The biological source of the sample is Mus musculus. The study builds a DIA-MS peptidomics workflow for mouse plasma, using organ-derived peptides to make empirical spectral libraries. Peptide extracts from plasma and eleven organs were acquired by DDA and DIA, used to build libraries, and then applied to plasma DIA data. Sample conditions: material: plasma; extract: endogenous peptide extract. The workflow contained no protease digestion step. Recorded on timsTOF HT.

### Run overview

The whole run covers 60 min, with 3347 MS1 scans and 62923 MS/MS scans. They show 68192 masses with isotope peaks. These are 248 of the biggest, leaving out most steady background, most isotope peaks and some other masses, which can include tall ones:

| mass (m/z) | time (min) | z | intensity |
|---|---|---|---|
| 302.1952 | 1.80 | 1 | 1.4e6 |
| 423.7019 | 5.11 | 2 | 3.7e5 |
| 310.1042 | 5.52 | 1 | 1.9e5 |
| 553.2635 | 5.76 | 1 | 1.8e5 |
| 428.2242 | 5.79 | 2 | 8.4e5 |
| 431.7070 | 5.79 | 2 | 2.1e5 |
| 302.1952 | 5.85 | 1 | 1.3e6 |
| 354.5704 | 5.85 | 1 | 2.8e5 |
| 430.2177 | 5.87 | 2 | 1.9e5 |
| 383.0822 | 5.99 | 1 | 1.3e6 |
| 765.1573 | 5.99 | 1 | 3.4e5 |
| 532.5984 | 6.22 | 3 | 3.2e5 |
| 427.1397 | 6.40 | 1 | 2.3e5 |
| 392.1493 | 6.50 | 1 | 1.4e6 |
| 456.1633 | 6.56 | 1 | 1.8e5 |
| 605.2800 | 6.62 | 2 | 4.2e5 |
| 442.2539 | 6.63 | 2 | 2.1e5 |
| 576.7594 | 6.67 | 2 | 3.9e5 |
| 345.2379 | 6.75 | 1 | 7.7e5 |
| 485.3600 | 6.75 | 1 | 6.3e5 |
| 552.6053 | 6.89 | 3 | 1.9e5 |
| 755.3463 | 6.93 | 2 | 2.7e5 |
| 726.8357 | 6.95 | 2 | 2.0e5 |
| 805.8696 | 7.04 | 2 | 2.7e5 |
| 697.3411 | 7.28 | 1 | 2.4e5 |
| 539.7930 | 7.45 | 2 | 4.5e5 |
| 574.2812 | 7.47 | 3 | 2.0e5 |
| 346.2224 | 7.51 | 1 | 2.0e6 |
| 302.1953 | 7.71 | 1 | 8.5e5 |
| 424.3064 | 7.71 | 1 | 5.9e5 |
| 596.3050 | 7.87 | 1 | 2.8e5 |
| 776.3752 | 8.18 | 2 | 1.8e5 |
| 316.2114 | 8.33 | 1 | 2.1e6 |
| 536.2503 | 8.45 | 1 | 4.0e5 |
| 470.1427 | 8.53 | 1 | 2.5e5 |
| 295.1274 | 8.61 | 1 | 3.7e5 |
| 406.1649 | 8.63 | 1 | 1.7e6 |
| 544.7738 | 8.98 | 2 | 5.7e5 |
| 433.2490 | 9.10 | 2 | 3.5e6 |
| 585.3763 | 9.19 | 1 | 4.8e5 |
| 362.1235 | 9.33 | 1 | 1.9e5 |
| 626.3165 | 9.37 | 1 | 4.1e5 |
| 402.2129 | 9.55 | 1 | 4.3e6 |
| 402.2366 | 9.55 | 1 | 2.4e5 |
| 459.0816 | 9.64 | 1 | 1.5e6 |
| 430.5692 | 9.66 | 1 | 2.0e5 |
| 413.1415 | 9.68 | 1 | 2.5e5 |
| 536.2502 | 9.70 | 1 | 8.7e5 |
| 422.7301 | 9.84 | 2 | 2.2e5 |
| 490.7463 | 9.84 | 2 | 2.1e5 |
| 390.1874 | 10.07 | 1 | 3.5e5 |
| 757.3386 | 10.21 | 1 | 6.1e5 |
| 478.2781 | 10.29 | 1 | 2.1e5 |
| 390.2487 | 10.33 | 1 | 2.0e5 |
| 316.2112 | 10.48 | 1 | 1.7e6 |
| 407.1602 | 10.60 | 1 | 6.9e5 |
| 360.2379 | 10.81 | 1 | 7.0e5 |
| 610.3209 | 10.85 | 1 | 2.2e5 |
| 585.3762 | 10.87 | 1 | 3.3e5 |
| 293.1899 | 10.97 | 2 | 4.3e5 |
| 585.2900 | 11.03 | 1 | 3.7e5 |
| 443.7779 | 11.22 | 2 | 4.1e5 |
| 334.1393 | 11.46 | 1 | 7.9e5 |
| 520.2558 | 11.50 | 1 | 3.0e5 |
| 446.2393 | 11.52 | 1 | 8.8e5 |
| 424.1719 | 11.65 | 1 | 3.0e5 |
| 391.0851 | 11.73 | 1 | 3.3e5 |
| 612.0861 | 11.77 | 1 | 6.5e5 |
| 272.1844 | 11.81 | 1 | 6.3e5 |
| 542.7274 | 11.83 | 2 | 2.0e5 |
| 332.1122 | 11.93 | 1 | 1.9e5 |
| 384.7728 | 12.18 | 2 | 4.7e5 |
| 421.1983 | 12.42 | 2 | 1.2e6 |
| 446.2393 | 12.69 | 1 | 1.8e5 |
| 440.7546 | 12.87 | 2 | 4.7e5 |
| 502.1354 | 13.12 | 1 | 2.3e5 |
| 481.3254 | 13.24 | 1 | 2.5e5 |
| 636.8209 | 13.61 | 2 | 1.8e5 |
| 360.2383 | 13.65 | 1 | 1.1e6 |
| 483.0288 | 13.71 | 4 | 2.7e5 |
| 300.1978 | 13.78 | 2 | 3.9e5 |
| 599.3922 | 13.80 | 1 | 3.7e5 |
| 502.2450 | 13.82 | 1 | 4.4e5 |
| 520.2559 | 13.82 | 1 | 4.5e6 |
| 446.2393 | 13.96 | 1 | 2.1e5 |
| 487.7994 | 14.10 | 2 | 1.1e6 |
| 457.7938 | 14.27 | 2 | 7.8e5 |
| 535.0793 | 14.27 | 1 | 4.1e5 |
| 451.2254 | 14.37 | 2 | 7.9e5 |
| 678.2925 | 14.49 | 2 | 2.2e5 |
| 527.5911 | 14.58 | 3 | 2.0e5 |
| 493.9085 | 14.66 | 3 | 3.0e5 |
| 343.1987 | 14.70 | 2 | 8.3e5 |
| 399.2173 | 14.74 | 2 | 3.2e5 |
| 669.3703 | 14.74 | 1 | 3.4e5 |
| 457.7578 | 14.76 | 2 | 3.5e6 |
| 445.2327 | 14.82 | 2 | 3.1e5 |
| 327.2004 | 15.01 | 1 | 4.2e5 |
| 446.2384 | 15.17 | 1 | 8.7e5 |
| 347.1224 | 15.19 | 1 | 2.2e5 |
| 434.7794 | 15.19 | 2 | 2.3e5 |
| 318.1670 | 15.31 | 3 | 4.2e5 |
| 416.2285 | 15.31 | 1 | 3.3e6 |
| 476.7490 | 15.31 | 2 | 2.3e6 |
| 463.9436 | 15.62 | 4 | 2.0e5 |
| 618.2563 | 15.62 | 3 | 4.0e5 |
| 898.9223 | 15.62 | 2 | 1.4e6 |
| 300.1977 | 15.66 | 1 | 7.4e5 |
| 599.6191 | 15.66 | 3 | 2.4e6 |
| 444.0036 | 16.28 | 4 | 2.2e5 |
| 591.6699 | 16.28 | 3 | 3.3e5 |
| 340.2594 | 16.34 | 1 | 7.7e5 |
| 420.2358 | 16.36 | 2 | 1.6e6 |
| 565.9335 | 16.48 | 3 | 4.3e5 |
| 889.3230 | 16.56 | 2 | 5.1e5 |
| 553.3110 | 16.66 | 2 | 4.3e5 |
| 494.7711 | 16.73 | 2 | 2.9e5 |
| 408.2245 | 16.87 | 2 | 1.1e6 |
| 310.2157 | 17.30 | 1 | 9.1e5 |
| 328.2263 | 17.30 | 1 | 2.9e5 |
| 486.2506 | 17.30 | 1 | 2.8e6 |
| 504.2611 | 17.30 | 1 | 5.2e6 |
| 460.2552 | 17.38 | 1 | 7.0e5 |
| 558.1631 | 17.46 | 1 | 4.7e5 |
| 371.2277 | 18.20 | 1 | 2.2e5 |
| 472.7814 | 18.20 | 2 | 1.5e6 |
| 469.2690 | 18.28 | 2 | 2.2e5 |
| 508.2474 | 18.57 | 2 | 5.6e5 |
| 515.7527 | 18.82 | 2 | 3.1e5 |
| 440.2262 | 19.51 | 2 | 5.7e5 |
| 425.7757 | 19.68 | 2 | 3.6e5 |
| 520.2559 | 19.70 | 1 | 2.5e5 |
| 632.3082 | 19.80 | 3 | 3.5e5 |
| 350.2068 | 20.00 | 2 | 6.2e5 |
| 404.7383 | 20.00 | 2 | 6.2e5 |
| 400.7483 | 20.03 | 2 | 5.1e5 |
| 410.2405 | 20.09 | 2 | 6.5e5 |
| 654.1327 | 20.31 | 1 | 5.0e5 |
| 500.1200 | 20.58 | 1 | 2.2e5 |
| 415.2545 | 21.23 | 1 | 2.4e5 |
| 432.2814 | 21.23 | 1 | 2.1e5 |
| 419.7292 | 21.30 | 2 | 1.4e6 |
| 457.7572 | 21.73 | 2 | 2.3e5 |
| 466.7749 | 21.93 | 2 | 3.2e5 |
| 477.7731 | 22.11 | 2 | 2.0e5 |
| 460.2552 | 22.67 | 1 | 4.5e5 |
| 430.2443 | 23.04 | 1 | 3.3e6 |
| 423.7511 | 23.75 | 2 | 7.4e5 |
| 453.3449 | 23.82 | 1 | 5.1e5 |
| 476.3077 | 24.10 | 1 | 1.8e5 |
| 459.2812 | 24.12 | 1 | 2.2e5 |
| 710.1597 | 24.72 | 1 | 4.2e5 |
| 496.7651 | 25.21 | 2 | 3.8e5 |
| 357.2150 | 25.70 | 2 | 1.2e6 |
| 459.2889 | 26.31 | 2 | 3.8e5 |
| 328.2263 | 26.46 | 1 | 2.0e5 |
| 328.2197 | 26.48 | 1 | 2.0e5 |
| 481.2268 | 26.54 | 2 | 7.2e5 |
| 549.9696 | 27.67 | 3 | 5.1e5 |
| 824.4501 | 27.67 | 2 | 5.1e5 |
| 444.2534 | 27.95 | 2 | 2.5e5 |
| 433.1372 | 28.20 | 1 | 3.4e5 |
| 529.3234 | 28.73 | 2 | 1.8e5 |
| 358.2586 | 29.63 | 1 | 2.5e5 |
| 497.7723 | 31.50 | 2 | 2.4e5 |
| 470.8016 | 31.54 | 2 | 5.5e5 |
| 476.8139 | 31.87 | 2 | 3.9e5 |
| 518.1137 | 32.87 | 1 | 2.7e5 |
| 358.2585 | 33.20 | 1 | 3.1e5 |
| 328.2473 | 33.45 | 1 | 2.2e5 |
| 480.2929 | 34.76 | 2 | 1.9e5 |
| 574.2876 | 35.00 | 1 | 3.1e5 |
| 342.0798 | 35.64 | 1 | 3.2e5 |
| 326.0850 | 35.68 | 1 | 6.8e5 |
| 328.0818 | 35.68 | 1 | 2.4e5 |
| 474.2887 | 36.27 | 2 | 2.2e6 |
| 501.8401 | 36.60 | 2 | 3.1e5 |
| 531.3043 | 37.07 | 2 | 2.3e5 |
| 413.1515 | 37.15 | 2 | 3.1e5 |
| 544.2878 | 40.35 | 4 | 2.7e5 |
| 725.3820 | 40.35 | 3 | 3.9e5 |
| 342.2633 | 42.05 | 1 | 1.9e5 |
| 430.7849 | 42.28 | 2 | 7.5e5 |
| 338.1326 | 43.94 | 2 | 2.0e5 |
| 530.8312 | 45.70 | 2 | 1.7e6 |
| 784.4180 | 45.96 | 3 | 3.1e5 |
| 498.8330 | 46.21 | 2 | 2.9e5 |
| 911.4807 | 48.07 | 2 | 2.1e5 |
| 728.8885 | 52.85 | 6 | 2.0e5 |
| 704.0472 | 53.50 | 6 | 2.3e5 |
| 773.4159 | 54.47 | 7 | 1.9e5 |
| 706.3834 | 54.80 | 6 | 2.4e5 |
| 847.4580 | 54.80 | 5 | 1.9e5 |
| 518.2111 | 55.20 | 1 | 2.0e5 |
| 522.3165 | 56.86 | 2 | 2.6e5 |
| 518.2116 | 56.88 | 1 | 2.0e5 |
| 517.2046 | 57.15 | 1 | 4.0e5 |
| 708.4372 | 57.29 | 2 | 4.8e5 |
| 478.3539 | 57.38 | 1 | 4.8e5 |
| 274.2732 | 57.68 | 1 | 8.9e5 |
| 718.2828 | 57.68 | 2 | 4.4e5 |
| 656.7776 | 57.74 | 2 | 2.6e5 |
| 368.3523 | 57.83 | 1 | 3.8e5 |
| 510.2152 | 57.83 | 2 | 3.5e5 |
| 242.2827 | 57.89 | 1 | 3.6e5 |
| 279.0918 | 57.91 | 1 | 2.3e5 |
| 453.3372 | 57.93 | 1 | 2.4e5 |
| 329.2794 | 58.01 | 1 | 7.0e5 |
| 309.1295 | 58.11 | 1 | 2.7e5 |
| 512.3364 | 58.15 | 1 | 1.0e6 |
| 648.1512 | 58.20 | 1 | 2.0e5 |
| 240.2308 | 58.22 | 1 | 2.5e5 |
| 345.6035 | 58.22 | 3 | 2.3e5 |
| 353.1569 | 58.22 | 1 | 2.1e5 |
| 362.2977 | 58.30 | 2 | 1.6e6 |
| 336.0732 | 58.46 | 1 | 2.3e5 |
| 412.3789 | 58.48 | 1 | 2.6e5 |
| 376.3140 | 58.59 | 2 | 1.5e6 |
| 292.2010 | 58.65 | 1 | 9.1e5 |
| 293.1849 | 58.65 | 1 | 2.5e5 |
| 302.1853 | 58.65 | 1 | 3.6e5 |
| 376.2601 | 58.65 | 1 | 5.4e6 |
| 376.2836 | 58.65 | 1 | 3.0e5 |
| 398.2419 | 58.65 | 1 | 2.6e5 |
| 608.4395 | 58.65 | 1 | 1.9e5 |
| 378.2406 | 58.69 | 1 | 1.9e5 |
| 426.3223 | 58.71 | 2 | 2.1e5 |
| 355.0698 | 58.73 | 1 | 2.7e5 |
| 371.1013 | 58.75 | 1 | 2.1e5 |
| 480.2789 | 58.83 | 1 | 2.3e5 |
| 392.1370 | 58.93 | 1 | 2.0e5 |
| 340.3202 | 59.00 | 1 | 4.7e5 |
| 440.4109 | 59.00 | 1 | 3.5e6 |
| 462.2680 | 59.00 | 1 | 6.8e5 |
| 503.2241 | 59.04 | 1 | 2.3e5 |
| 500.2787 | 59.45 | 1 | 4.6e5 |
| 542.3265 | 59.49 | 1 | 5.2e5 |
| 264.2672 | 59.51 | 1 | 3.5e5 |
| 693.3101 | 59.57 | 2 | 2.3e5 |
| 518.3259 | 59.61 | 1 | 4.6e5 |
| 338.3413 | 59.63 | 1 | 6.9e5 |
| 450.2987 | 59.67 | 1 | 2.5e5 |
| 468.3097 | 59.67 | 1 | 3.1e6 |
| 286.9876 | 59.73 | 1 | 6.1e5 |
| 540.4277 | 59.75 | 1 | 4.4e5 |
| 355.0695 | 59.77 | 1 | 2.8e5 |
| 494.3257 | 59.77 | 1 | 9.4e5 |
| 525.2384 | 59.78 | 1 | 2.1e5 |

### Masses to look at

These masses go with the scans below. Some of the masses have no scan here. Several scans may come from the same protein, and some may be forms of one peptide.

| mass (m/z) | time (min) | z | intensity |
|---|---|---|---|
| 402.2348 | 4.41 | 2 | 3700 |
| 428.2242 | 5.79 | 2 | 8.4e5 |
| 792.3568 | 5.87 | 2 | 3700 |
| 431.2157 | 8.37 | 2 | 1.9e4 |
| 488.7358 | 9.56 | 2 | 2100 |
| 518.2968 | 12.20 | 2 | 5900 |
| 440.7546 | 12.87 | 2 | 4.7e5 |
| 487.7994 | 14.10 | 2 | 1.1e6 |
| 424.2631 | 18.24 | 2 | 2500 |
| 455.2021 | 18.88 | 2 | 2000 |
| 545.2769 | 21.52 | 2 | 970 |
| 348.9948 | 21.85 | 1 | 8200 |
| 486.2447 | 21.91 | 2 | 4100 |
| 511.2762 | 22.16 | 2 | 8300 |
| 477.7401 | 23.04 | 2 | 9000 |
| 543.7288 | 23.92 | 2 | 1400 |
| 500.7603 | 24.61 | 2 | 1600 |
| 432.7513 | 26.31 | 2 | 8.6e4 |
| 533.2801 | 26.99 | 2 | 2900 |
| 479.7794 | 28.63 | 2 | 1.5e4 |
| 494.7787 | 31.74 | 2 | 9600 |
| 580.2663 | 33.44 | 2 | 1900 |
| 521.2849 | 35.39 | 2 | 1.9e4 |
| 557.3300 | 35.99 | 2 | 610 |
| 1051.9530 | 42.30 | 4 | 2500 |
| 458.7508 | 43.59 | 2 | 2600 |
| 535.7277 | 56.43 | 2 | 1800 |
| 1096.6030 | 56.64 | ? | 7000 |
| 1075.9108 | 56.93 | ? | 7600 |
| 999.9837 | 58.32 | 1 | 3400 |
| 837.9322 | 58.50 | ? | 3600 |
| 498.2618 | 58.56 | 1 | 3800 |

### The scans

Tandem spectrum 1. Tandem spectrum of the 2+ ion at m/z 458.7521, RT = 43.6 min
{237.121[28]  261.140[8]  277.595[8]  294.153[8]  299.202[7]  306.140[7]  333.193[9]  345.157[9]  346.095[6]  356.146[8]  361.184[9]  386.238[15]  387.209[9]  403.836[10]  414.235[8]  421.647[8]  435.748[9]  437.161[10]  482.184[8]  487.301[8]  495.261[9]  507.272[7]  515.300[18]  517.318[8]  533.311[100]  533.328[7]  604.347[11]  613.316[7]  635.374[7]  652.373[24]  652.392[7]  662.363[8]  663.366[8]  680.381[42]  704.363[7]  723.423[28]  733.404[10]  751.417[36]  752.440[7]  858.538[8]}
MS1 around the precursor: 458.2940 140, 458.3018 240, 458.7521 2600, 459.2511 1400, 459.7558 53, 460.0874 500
Rank 1: KGLSFFAF (prob. 85%); or anything else (prob. 15%)
Protein: Ribosome quality control complex subunit TCF25 (Tcf25, Q8R3L2)
Peak annotations:
mz,ion
533.31,b5+
680.38,b6+
751.42,b7+
723.42,a7+
237.12,y2+
515.30,b5-H2O+
386.24,b4+
733.40,b7-H2O+
495.26,LSFF internal
662.36,b6-H2O+

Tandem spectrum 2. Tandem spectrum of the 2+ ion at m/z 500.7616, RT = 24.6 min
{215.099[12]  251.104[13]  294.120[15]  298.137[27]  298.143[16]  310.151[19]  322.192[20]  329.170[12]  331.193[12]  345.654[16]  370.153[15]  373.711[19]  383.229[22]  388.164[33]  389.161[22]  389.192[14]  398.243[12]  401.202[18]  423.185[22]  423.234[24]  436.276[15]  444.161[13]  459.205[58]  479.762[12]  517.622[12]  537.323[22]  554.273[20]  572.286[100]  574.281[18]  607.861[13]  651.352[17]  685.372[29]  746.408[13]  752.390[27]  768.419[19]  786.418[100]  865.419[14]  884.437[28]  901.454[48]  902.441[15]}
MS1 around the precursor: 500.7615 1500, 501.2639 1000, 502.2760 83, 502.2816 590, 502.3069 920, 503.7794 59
Rank 1: VDTILAHTM (prob. 99%)
Protein: Laminin subunit beta-2 (Lamb2, Q61292)
Peak annotations:
mz,ion
786.42,y7+
572.29,y5+
459.21,y4+
901.45,y8+
388.16,y3+
685.37,y6+
298.14,b3-H2O+
423.23,LAHT internal
554.27,y5-H2O+
310.15,AHT internal
768.42,y7-H2O+
370.15,y3-H2O+
251.10,y2+
215.10,b2+

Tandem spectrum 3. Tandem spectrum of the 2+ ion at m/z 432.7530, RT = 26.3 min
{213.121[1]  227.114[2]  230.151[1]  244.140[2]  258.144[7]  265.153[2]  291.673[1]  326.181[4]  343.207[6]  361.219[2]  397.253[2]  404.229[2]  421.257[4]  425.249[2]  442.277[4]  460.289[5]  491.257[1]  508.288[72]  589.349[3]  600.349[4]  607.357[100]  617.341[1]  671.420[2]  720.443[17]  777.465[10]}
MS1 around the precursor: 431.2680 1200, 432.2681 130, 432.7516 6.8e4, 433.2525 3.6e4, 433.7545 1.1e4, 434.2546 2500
Rank 1: SGLVSRVF (prob. 99%)
Protein: Delta(3,5)-Delta(2,4)-dienoyl-CoA isomerase, mitochondrial (Ech1, O35459)
Peak annotations:
mz,ion
607.36,y5+
508.29,y4+
720.44,y6+
777.47,y7+
258.14,b3+
343.21,VSR internal
600.35,b6+
442.28,VSRV internal
421.26,y3+
589.35,y5-H2O+
404.23,y3-NH3+
265.15,y2+
244.14,SR internal
291.67,b6-H2O++
491.26,y4-NH3+
230.15,a3+

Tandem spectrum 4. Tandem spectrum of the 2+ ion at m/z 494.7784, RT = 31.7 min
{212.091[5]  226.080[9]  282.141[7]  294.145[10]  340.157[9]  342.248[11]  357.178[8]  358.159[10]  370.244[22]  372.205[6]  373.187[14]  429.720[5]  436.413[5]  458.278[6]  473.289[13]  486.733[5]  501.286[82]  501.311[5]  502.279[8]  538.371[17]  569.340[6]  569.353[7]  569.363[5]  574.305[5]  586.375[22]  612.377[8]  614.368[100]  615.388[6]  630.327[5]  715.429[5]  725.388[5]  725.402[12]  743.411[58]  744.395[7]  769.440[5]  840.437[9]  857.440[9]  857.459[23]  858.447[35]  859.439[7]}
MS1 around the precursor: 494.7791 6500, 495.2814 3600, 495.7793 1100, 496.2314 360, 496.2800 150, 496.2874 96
Rank 1: KGALMLENL (prob. 90%)
Protein: Apoptotic chromatin condensation inducer in the nucleus (Acin1, Q9JIX8)
Peak annotations:
mz,ion
614.37,b6+
501.29,b5+
743.41,b7+
857.46,b8+
586.38,a6+
370.24,b4+
373.19,GALM internal
473.29,a5+
725.40,b7-H2O+
342.25,a4+
358.16,y3-NH3+
840.44,b8-NH3+
357.18,y3-H2O+
372.21,b7++

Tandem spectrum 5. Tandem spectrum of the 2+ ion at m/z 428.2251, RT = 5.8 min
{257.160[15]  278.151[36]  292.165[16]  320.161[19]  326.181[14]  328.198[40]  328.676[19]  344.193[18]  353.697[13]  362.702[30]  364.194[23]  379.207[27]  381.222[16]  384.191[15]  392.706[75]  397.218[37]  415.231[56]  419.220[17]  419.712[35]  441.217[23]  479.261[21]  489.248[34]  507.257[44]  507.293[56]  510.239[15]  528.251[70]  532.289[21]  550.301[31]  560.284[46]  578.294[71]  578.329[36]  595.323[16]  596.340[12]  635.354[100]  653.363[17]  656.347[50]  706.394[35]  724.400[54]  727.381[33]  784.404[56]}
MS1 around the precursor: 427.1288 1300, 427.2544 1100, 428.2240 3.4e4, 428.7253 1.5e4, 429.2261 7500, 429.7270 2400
Rank 1: AGAKSYKM (prob. 99%)
Protein: Carbamoyl-phosphate synthase [ammonia], mitochondrial (Cps1, Q8C196)
Peak annotations:
mz,ion
392.71,y7++
578.29,b6+
528.25,y4+
415.23,b5+
507.29,KSYK internal
784.40,y7+
656.35,y5+
560.28,b6-H2O+
328.20,b4+
397.22,b5-H2O+
278.15,y2+
419.71,precursor-NH3++
706.39,b7+
727.38,y6+
550.30,a6+
364.19,y6++
441.22,y3+
320.16,y5-NH3++
328.68,y5++
344.19,GAKS internal
419.22,precursor-H2O++
292.17,YK internal
384.19,y7-NH3++
510.24,y4-H2O+
257.16,GAK internal
353.70,b7++

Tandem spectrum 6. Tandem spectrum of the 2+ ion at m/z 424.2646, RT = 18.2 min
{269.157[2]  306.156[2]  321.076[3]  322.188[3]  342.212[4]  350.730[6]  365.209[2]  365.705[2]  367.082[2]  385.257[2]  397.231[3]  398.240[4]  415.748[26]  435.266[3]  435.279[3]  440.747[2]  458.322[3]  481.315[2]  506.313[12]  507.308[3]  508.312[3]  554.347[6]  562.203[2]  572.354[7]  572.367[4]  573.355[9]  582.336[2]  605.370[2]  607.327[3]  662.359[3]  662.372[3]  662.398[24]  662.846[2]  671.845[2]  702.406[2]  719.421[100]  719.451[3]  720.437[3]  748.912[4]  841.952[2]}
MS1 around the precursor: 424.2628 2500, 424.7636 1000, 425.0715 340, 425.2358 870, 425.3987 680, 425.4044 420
Rank 1: KGGVAIRF (prob. 99%)
Protein: Type II inositol 1,4,5-trisphosphate 5-phosphatase (Inpp5b, Q8K337)
Peak annotations:
mz,ion
719.42,y7+
415.75,precursor-NH3++
662.40,y6+
506.31,y4+
342.21,b4+
322.19,y2+
435.27,y3+
702.41,y7-NH3+
605.37,y5+

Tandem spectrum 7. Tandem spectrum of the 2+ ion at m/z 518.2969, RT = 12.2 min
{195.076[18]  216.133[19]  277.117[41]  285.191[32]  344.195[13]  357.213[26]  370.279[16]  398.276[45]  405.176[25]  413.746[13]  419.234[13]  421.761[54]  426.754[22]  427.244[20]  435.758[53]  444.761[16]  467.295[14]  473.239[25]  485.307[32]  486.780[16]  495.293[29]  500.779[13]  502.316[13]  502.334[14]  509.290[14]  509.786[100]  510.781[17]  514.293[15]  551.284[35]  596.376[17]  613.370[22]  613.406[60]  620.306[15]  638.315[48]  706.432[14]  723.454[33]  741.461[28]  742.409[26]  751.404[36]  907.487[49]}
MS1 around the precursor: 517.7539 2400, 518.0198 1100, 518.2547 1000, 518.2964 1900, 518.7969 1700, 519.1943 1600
Rank 1: KGVLSKQEF (prob. 99%)
Protein: Epidermal growth factor receptor substrate 15 (Eps15, P42567)
Peak annotations:
mz,ion
509.79,precursor-NH3++
613.41,b6+
435.76,b8++
907.49,y8+
638.32,y5+
398.28,b4+
277.12,y2-H2O+
751.40,y6+
551.28,y4+
723.45,b7-H2O+
285.19,b3+
485.31,b5+
741.46,b7+
357.21,GVLS internal
473.24,SKQE internal
405.18,y3-H2O+
426.75,b8-H2O++
427.24,b8-NH3++
216.13,SK internal
596.38,b6-NH3+
370.28,a4+
620.31,y5-H2O+
467.30,b5-H2O+
509.29,precursor-H2O++
344.20,SKQ internal

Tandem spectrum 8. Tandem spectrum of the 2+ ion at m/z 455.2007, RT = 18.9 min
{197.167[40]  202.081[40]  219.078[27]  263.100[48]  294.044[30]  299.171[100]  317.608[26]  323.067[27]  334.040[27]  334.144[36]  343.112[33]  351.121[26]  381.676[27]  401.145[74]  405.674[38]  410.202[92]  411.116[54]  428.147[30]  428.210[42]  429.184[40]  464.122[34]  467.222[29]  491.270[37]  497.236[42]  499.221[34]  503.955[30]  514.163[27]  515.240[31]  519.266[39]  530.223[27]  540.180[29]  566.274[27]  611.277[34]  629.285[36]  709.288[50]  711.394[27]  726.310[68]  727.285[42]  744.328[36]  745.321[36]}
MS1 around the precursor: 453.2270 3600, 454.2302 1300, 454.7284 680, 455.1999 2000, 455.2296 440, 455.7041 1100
Rank 1: QGLESNDF (prob. 80%); or anything else (prob. 20%)
Protein: WD repeat-containing protein 43 (Wdr43, Q6ZQL4), if the peptide is right
Peak annotations:
mz,ion
299.17,b3+
410.20,b4-H2O+
726.31,b7-H2O+
263.10,y2-H2O+
428.21,b4+
497.24,b5-H2O+
727.29,b7-NH3+
744.33,b7+
629.29,b6+
611.28,b6-H2O+
515.24,b5+

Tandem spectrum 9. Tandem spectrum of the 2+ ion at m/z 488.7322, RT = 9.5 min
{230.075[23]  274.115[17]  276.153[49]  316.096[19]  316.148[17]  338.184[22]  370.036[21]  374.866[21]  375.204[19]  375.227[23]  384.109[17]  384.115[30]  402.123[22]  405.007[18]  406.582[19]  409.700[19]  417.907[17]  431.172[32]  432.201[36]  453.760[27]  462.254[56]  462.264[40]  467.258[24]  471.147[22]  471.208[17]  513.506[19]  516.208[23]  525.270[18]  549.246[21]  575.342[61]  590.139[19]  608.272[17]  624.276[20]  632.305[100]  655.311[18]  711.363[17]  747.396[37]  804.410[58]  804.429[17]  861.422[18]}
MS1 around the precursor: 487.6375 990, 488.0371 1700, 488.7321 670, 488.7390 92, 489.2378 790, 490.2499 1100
Rank 1: DGGGDISVKE (prob. 99%)
Protein: Troponin C, skeletal muscle (Tnnc2, P20801)
Peak annotations:
mz,ion
575.34,y5+
804.41,y8+
462.25,y4+
276.15,y2+
747.40,y7+
384.12,b5-H2O+
230.08,b3+
375.23,y3+
402.12,b5+
861.42,y9+
316.15,DIS internal

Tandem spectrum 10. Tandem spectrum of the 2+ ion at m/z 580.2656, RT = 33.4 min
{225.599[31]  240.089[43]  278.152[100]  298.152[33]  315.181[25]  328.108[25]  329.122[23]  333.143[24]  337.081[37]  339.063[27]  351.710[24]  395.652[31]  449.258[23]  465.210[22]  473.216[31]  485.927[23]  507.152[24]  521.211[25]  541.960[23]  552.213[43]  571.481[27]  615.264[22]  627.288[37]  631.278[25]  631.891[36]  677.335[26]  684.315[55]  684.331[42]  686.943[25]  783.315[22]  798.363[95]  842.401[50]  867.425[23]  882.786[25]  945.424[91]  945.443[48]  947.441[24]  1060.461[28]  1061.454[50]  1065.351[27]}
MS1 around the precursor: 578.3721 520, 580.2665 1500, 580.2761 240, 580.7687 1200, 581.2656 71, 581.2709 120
Rank 1: VDFNGYWKM (prob. 99%)
Protein: Retinol-binding protein 1 (Rbp1, Q00915)
Peak annotations:
mz,ion
278.15,y2+
798.36,y6+
945.42,y7+
684.32,y5+
627.29,y4+
473.22,y7++
1060.46,y8+
521.21,NGYW internal

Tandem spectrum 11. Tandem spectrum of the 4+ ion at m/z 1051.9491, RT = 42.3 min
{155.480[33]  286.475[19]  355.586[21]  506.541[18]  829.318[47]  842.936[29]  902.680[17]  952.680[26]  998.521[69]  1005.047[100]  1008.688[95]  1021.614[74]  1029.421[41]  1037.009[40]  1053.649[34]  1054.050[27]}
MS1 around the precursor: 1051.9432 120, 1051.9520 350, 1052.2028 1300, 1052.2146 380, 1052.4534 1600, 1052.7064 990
Rank 1: unassigned

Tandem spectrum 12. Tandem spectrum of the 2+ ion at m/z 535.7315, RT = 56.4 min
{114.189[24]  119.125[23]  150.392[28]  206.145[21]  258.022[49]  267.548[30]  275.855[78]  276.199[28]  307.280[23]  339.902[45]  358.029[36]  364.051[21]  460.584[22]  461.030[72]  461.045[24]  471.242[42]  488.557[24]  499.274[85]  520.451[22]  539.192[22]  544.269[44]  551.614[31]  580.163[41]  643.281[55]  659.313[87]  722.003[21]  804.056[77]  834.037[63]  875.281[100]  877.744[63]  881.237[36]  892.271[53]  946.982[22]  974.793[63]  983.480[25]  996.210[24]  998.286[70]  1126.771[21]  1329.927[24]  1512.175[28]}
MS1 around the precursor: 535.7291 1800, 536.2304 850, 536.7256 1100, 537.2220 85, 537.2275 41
Rank 1: none found

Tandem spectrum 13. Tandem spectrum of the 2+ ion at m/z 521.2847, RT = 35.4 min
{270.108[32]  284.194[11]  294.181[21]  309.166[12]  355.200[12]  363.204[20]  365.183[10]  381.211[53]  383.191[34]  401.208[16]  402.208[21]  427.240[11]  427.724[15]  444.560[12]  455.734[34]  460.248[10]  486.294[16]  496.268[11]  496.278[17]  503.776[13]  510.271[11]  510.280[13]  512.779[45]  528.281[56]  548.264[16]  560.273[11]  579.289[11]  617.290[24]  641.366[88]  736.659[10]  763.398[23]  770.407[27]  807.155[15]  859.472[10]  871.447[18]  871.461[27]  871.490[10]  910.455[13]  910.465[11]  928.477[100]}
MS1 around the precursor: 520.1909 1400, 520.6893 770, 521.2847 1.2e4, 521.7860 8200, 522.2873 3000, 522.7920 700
Rank 1: LGTELFSKF (prob. 99%)
Protein: Uroporphyrinogen decarboxylase (Urod, P70697)
Peak annotations:
mz,ion
928.48,y8+
641.37,y5+
528.28,y4+
381.21,y3+
383.19,b4-H2O+
455.73,y8-H2O++
770.41,y6+
871.46,y7+
294.18,y2+
363.20,y3-H2O+
496.28,b5-H2O+
401.21,b4+
427.72,y7-NH3++
510.27,y4-H2O+
910.47,y8-H2O+

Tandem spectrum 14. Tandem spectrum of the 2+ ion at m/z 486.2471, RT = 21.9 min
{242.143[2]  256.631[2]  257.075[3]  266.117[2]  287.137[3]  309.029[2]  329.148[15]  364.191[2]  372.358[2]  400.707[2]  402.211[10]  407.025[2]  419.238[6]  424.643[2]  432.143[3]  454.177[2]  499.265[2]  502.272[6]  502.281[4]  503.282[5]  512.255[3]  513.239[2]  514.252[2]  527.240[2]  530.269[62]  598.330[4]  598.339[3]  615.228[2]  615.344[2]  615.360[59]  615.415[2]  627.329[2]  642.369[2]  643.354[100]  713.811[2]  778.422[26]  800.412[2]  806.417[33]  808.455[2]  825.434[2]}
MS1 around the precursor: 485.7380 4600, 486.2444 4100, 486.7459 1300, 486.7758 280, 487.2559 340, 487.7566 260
Rank 1: RGTSQLYF (prob. 90%)
Protein: Delta(3,5)-Delta(2,4)-dienoyl-CoA isomerase, mitochondrial (Ech1, O35459)
Peak annotations:
mz,ion
643.35,b6+
530.27,b5+
615.36,a6+
806.42,b7+
778.42,a7+
329.15,y2+
402.21,b4+
502.27,a5+
512.26,b5-H2O+
513.24,b5-NH3+
256.63,b5-H2O++

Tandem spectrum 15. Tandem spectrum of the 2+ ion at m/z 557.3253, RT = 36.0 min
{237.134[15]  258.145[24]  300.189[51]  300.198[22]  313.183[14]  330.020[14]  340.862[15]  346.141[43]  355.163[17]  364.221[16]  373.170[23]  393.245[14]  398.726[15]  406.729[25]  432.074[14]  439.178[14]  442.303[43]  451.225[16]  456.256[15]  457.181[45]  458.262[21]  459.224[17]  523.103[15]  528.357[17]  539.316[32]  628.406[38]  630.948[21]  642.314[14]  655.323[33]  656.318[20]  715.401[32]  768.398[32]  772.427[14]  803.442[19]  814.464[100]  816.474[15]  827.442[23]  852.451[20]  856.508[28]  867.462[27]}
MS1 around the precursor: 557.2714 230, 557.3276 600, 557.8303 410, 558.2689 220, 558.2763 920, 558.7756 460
Rank 1: SGIDLTKVPAI (prob. 90%)
Protein: WASH complex subunit 3 (Washc3, Q9CR27)
Peak annotations:
mz,ion
814.46,b8+
300.19,y3+
442.30,LTKV internal
628.41,y6+
715.40,b7+
856.51,y8+
258.15,b3+
373.17,b4+
458.26,DLTK internal
355.16,b4-H2O+
456.26,b9++
398.73,b8-H2O++

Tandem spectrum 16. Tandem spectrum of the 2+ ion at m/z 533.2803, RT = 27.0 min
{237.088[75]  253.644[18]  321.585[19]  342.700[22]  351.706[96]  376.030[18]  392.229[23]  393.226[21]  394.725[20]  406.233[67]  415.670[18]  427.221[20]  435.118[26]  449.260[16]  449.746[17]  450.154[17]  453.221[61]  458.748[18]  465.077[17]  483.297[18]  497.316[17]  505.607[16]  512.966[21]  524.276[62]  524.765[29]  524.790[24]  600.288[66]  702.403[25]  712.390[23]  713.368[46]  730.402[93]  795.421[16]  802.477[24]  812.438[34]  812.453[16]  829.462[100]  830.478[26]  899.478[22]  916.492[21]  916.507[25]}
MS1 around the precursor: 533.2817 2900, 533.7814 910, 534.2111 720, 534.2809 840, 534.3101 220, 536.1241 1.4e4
Rank 1: QGQRFLVSM (prob. 90%)
Protein: Probable RNA-binding protein EIF1AD (Eif1ad, Q3THJ3)
Peak annotations:
mz,ion
829.46,b7+
730.40,b6+
237.09,y2+
406.23,b7-H2O++
600.29,b5-NH3+
524.28,precursor-H2O++
453.22,b4-NH3+
713.37,b6-NH3+
812.44,b7-NH3+
524.77,precursor-NH3++
916.51,b8+
702.40,a6+
712.39,b6-H2O+
899.48,b8-NH3+
458.75,b8++
449.75,b8-H2O++

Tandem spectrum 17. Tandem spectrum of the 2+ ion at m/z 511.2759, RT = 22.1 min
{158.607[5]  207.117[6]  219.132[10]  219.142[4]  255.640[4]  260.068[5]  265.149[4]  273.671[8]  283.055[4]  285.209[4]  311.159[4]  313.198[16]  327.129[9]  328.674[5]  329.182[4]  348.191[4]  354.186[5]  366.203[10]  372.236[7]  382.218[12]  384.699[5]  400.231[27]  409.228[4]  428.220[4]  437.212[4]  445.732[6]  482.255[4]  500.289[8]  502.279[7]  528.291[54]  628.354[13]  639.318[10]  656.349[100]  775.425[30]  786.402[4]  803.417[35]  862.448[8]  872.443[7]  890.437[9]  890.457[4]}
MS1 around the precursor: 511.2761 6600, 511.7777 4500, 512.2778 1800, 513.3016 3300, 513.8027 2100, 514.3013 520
Rank 1: RGVSQQFSL (prob. 99%)
Protein: E3 ubiquitin-protein ligase MGRN1 (Mgrn1, Q9D074)
Peak annotations:
mz,ion
656.35,b6+
528.29,b5+
803.42,b7+
775.43,a7+
400.23,b4+
313.20,b3+
628.35,a6+
382.22,b4-H2O+
219.13,y2+
366.20,y3+
639.32,b6-NH3+
872.44,b8-H2O+
502.28,precursor-H2O++
372.24,a4+
445.73,b8++
328.67,b6++
786.40,b7-NH3+
348.19,y3-H2O+
437.21,b8-NH3++
255.64,b5-H2O++
285.21,a3+
890.46,b8+

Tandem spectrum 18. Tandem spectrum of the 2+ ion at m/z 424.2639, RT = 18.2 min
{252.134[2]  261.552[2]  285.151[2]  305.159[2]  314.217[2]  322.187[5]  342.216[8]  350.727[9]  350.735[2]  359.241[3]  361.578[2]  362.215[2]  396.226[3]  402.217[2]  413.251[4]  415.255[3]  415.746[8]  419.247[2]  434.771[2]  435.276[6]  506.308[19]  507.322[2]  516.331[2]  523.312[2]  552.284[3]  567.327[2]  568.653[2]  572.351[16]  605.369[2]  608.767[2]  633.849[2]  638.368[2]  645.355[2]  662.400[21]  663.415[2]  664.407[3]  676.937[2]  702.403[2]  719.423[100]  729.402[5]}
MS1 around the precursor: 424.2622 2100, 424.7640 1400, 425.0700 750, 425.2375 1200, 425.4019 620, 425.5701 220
The same precursor as scan 6 and at about the same time. The peaks in common include scan 6's b4+, y2+, y3+, y4+, y5+, y6+ and y7+.
Rank 1: KGGVAIRF (prob. 99%)
Protein: Type II inositol 1,4,5-trisphosphate 5-phosphatase (Inpp5b, Q8K337)
Peak annotations:
mz,ion
719.42,y7+
662.40,y6+
506.31,y4+
342.22,b4+
415.75,precursor-NH3++
435.28,y3+
322.19,y2+
413.25,b5+
415.26,precursor-H2O++
396.23,b5-NH3+
314.22,a4+
305.16,y2-NH3+
702.40,y7-NH3+
605.37,y5+

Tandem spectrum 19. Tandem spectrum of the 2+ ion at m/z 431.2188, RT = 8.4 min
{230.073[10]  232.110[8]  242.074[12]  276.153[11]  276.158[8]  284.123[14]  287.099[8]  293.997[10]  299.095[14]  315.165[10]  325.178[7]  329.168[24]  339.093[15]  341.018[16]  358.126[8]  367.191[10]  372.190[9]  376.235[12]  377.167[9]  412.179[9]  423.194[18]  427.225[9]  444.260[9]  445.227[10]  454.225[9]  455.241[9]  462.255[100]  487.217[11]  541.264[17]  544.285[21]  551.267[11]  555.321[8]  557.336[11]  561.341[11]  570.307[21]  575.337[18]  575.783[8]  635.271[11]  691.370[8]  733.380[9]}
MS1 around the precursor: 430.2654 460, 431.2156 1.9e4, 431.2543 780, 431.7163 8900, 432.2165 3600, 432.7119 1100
Against scan 9, this peptide measures about 115.03 Da lighter. The peaks in common include that scan's y2+, y4+ and y5+. Moved by the same mass: that scan's b5+ to 287.10 (b4+ here).
Rank 1: GGGDISVKE (prob. 98%)
Protein: Troponin C, skeletal muscle (Tnnc2, P20801)
Peak annotations:
mz,ion
462.26,y4+
575.34,y5+
487.22,b6+
276.15,y2+
557.34,y5-H2O+
445.23,y4-NH3+
287.10,b4+

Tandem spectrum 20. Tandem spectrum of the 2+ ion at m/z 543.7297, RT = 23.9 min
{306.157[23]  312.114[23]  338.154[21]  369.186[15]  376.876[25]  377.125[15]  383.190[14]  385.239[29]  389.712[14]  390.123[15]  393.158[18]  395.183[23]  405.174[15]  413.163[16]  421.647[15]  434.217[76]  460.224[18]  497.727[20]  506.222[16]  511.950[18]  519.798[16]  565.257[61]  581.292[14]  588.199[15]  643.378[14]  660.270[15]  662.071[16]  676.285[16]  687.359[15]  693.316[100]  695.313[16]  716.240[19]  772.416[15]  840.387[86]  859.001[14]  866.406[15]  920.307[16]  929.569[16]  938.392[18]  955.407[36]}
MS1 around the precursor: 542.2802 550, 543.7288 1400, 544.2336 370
Rank 1: MDFQMQRM (prob. 99%)
Protein: Serine/threonine-protein phosphatase 6 regulatory subunit 1 (Ppp6r1, Q7TSI3)
Peak annotations:
mz,ion
693.32,y5+
840.39,y6+
434.22,y3+
565.26,y4+
955.41,y7+
306.16,y2+
938.39,y7-NH3+
676.29,y5-NH3+

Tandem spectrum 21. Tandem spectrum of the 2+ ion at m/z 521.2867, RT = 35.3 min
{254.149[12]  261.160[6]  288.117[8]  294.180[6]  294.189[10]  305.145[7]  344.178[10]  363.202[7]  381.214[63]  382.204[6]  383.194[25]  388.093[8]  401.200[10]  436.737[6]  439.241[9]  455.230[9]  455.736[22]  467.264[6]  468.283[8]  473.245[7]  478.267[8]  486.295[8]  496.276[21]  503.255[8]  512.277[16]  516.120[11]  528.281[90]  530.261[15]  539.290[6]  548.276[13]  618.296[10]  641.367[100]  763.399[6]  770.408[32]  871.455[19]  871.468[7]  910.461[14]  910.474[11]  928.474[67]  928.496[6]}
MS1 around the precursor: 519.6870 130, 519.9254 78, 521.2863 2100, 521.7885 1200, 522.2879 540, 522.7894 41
The same precursor as scan 13 and at about the same time. Recurring here: scan 13's b4+, y2+, y3+, y4+, y5+, y6+, y7+ and y8+.
Rank 1: LGTELFSKF (prob. 99%)
Protein: Uroporphyrinogen decarboxylase (Urod, P70697)
Peak annotations:
mz,ion
641.37,y5+
528.28,y4+
928.47,y8+
381.21,y3+
770.41,y6+
383.19,b4-H2O+
455.74,y8-H2O++
496.28,b5-H2O+
871.46,y7+
512.28,precursor-H2O++
910.46,y8-H2O+
254.15,b3-H2O+
401.20,b4+
288.12,GTE internal
363.20,y3-H2O+
294.18,y2+
261.16,LF internal

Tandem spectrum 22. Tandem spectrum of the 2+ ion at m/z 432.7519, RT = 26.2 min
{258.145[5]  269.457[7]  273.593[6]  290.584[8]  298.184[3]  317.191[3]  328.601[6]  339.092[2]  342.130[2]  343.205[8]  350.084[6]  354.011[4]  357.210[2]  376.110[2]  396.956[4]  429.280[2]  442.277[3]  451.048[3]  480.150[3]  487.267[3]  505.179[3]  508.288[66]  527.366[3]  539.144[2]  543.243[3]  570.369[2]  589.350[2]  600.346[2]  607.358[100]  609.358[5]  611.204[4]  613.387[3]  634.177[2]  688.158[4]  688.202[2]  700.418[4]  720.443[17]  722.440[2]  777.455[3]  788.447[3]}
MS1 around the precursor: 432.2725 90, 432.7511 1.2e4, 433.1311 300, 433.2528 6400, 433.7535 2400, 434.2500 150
The same precursor as scan 3 and at about the same time. The peaks in common include that scan's b3+, b6+, y4+, y5+, y6+ and y7+.
Rank 1: SGLVSRVF (prob. 98%)
Protein: Delta(3,5)-Delta(2,4)-dienoyl-CoA isomerase, mitochondrial (Ech1, O35459)
Peak annotations:
mz,ion
607.36,y5+
508.29,y4+
720.44,y6+
258.15,b3+
442.28,VSRV internal
777.46,y7+
589.35,y5-H2O+
357.21,b4+
600.35,b6+

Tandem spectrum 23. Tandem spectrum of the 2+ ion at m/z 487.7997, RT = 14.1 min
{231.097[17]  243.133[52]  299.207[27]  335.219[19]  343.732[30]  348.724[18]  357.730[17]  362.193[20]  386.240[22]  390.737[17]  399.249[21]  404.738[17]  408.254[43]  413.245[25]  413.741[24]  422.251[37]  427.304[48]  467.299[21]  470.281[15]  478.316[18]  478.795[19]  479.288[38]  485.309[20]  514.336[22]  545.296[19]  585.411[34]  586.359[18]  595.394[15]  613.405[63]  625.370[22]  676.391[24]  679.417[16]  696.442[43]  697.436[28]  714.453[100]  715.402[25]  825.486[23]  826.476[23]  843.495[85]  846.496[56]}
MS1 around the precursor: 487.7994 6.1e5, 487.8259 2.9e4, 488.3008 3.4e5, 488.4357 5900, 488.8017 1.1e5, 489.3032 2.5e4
Rank 1: KGIKSVTEL (prob. 99%)
Protein: Fatty acid-binding protein, liver (Fabp1, P12710)
Peak annotations:
mz,ion
714.45,b7+
843.50,b8+
613.41,b6+
846.50,y8+
243.13,y2-H2O+
427.30,b4+
696.44,b7-H2O+
479.29,precursor-NH3++
422.25,b8++
585.41,a6+
299.21,b3+
413.25,b8-H2O++
413.74,b8-NH3++
676.39,y6+
826.48,b8-NH3+
825.49,b8-H2O+
386.24,y7-H2O++
514.34,b5+
362.19,y3+
478.80,precursor-H2O++
348.72,b7-H2O++
231.10,TE internal
357.73,b7++
595.39,b6-H2O+

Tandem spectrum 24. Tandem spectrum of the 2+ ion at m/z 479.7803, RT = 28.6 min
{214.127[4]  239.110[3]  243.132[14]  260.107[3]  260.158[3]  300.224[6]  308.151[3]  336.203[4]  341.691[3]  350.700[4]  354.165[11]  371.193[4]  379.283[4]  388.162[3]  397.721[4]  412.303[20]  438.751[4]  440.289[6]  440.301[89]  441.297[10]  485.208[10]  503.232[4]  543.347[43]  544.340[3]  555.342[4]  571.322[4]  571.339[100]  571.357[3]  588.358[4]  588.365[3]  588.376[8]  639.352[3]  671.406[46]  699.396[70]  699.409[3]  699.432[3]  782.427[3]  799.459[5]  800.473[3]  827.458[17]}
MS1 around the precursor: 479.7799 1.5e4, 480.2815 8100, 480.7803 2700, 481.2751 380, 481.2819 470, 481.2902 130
Rank 1: RGLLMQQL (prob. 90%)
Protein: Delta(3,5)-Delta(2,4)-dienoyl-CoA isomerase, mitochondrial (Ech1, O35459)
Peak annotations:
mz,ion
571.34,b5+
440.30,b4+
699.40,b6+
671.41,a6+
543.35,a5+
412.30,a4+
827.46,b7+
243.13,y2-NH3+
799.46,a7+
214.13,b2+
371.19,y3-NH3+
388.16,MQQ internal
260.11,MQ internal
341.69,b6-NH3++
260.16,y2+

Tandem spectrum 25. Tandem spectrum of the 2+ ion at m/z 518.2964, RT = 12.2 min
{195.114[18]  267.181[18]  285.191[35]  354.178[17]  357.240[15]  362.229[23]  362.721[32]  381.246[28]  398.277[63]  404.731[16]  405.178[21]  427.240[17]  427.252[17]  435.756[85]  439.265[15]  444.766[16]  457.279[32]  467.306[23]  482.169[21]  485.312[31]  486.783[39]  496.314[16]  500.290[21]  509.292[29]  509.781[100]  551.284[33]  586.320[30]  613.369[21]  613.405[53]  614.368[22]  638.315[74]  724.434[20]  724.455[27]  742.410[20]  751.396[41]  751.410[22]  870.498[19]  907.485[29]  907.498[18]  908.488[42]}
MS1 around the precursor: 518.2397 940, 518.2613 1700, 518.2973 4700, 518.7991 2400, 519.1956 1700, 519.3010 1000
Same precursor as scan 7 and at about the same time. Shared peaks include scan 7's b4+, b5+, b6+, b8++, y4+, y5+, y6+ and y8+.
Rank 1: KGVLSKQEF (prob. 99%)
Protein: Epidermal growth factor receptor substrate 15 (Eps15, P42567)
Peak annotations:
mz,ion
509.78,precursor-NH3++
435.76,b8++
638.32,y5+
398.28,b4+
613.41,b6+
751.40,y6+
285.19,b3+
551.28,y4+
457.28,LSKQ internal
362.72,b7-NH3++
485.31,b5+
509.29,precursor-H2O++
907.49,y8+
381.25,b4-NH3+
467.31,b5-H2O+
362.23,b7-H2O++
405.18,y3-H2O+
724.43,b7-NH3+
870.50,b8+
267.18,b3-H2O+
427.24,b8-NH3++

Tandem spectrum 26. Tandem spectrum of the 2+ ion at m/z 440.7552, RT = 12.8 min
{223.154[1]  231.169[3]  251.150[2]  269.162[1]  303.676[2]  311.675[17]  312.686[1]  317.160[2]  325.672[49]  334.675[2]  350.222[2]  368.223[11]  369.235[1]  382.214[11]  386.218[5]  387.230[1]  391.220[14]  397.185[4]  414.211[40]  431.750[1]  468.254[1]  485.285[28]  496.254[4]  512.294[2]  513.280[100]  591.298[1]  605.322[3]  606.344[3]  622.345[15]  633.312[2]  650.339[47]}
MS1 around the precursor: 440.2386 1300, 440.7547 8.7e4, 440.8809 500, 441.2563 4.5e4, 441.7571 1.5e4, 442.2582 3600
Rank 1: RGAEVHLV (prob. 99%)
Protein: Carbamoyl-phosphate synthase [ammonia], mitochondrial (Cps1, Q8C196)
Peak annotations:
mz,ion
513.28,b5+
325.67,b6++
650.34,b6+
414.21,b4+
485.29,a5+
622.35,a6+
368.22,y3+
382.21,b7++
496.25,b5-NH3+
397.19,b4-NH3+
231.17,y2+
633.31,b6-NH3+
317.16,b6-NH3++
251.15,HL internal
431.75,precursor-H2O++
223.15,HL-CO internal

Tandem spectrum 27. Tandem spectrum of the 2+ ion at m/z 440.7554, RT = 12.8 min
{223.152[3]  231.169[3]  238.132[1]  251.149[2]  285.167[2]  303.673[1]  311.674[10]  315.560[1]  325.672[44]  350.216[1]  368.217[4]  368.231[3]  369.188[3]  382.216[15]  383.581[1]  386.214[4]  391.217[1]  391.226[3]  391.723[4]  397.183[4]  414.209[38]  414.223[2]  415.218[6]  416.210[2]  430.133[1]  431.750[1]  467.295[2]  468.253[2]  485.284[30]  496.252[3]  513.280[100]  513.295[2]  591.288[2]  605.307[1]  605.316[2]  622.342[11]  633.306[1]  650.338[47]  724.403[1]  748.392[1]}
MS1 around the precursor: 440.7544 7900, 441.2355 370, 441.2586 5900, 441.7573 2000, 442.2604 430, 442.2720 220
Same precursor as scan 26 and at about the same time. The peaks in common include that scan's b4+, b5+, b6+, b6++, b7++, y2+ and y3+.
Rank 1: RGAEVHLV (prob. 99%)
Protein: Carbamoyl-phosphate synthase [ammonia], mitochondrial (Cps1, Q8C196)
Peak annotations:
mz,ion
513.28,b5+
650.34,b6+
325.67,b6++
414.21,b4+
485.28,a5+
382.22,b7++
622.34,a6+
386.21,a4+
397.18,b4-NH3+
496.25,b5-NH3+
368.23,y3+
231.17,y2+
251.15,HL internal
467.30,y4+
285.17,b3+
633.31,b6-NH3+
724.40,y7+
431.75,precursor-H2O++

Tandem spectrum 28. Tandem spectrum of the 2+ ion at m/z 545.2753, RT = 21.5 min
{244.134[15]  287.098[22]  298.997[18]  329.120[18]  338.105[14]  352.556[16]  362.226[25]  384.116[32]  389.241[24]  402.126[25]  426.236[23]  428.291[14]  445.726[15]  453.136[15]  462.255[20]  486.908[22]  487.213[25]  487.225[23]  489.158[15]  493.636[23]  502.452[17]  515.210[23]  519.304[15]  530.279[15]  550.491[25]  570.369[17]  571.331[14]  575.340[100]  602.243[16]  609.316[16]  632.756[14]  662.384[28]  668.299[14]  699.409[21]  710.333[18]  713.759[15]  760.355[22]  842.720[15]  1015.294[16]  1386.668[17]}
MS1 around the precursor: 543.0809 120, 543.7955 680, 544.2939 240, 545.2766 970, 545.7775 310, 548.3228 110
Relative to scan 9, this peptide measures about 113.09 Da heavier. Shared peaks include scan 9's b5+. Moved by the same mass: scan 9's y2+ to 389.24 (y3+ here), y4+ to 575.34 (y5+ here).
Rank 1: DGGGDISVKEL (prob. 99%)
Protein: Troponin C, skeletal muscle (Tnnc2, P20801)
Peak annotations:
mz,ion
575.34,y5+
384.12,b5-H2O+
402.13,b5+
487.21,a6+
389.24,y3+
515.21,b6+
287.10,b4+
602.24,b7+

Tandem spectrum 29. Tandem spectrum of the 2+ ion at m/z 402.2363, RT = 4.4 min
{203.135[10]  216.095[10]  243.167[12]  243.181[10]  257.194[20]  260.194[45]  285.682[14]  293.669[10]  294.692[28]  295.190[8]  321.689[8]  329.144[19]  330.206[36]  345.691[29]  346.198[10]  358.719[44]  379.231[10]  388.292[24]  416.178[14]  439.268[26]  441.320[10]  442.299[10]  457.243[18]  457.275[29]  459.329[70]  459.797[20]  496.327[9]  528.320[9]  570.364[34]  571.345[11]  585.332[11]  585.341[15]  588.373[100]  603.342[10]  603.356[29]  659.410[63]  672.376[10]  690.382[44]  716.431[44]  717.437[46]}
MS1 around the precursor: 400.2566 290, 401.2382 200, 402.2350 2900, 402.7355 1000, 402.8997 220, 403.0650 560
Rank 1: SGAEAKKL (prob. 99%)
Protein: DNA polymerase beta (Polb, Q8K409)
Peak annotations:
mz,ion
588.37,y5+
459.33,y4+
659.41,y6+
260.19,y2+
716.43,y7+
358.72,y7++
330.21,y6++
570.36,y5-H2O+
457.28,EAKK internal
294.69,y5++
388.29,y3+
329.14,GAEA internal
285.68,y5-H2O++
416.18,b5+
571.35,y5-NH3+
442.30,y4-NH3+
216.10,b3+
441.32,y4-H2O+

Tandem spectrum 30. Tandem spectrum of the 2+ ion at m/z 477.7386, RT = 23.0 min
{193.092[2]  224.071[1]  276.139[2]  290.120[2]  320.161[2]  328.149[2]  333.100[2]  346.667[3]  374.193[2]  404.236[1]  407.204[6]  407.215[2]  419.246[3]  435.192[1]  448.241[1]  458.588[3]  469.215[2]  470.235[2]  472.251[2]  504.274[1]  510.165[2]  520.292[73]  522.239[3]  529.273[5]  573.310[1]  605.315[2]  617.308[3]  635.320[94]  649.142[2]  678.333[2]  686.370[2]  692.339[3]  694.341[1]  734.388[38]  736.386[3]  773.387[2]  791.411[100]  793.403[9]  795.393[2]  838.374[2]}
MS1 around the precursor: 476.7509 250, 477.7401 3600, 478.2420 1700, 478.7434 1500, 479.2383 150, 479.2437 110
Rank 1: YGVDTRML (prob. 99%)
Protein: Carbamoyl-phosphate synthase [ammonia], mitochondrial (Cps1, Q8C196)
Peak annotations:
mz,ion
791.41,y7+
635.32,y5+
520.29,y4+
734.39,y6+
692.34,b6+
617.31,y5-H2O+
419.25,y3+
320.16,b3+
472.25,VDTR internal
435.19,b4+

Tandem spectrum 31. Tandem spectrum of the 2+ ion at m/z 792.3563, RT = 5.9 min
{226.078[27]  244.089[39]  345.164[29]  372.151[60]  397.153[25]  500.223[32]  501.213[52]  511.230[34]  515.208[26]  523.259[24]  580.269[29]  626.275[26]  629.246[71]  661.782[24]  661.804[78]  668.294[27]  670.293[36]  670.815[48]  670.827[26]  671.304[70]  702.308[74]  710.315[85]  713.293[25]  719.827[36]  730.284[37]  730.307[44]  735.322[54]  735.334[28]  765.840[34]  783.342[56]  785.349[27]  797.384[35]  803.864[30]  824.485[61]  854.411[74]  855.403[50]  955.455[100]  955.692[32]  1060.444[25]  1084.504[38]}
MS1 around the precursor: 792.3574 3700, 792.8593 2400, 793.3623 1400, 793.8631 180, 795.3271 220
Rank 1: NEQQETGGAHAQSVQ (prob. 99%)
Protein: Insulin-like growth factor-binding protein 2 (Igfbp2, P47877)
Peak annotations:
mz,ion
955.46,y10+
710.32,b14-H2O++
661.80,y13-H2O++
702.31,a6+
854.41,y9+
629.25,b5+
372.15,b3+
783.34,precursor-H2O++
670.82,y13++
730.31,b6+
244.09,b2+
1084.50,y11+
797.38,y8+
735.33,y14++
515.21,EQQE internal
626.28,b12++

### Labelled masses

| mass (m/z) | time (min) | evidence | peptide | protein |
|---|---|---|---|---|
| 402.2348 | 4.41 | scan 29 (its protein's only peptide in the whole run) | SGAEAKKL | Polb (rests on one peptide) |
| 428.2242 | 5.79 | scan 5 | AGAKSYKM | Cps1 |
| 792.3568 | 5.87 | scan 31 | NEQQETGGAHAQSVQ | Igfbp2 |
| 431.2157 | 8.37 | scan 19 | GGGDISVKE | Tnnc2 |
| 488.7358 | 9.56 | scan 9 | DGGGDISVKE | Tnnc2 |
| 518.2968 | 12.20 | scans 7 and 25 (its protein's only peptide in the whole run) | KGVLSKQEF | Eps15 (rests on one peptide) |
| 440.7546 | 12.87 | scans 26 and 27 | RGAEVHLV | Cps1 |
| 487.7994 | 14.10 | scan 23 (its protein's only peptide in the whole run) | KGIKSVTEL | Fabp1 (rests on one peptide) |
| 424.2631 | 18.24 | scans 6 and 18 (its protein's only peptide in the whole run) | KGGVAIRF | Inpp5b (rests on one peptide) |
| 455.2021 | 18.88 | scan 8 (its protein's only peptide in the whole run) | QGLESNDF (uncertain) | Wdr43, if the peptide is right (rests on one peptide) |
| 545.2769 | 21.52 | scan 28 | DGGGDISVKEL | Tnnc2 |
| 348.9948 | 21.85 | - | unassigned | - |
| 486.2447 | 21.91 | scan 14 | RGTSQLYF | Ech1 |
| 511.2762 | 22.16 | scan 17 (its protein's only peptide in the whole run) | RGVSQQFSL | Mgrn1 (rests on one peptide) |
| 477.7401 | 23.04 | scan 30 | YGVDTRML | Cps1 |
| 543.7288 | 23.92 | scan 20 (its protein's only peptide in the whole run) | MDFQMQRM | Ppp6r1 (rests on one peptide) |
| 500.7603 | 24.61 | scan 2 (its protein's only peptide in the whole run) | VDTILAHTM | Lamb2 (rests on one peptide) |
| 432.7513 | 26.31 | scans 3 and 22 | SGLVSRVF | Ech1 |
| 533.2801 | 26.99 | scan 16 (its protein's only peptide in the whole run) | QGQRFLVSM | Eif1ad (rests on one peptide) |
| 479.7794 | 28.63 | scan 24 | RGLLMQQL | Ech1 |
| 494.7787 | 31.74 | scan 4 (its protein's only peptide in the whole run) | KGALMLENL | Acin1 (rests on one peptide) |
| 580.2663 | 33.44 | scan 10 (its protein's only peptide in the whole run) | VDFNGYWKM | Rbp1 (rests on one peptide) |
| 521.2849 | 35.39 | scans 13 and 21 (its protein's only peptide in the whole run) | LGTELFSKF | Urod (rests on one peptide) |
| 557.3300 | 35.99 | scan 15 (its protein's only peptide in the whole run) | SGIDLTKVPAI | Washc3 (rests on one peptide) |
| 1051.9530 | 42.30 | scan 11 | unassigned | - |
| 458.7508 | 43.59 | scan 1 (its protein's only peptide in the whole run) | KGLSFFAF | Tcf25 (rests on one peptide) |
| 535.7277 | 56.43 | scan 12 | unassigned | - |
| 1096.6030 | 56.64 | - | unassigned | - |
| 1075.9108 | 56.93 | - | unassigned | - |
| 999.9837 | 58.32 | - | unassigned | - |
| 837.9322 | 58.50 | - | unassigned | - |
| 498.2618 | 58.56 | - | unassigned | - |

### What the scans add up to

- Scans 3, 14, 22 and 24: 3 peptides of Delta(3,5)-Delta(2,4)-dienoyl-CoA isomerase, mitochondrial (Ech1, O35459). These scans cover residues 12-27 and 239-246 of its 327 residues.
- Scans 5, 26, 27 and 30: 3 peptides of Carbamoyl-phosphate synthase [ammonia], mitochondrial (Cps1, Q8C196). These scans cover residues 162-169, 238-245 and 304-311 of its 1500 residues.
- Scans 9, 19 and 28: 3 peptides of Troponin C, skeletal muscle (Tnnc2, P20801). These scans cover residues 30-40 of its 160 residues.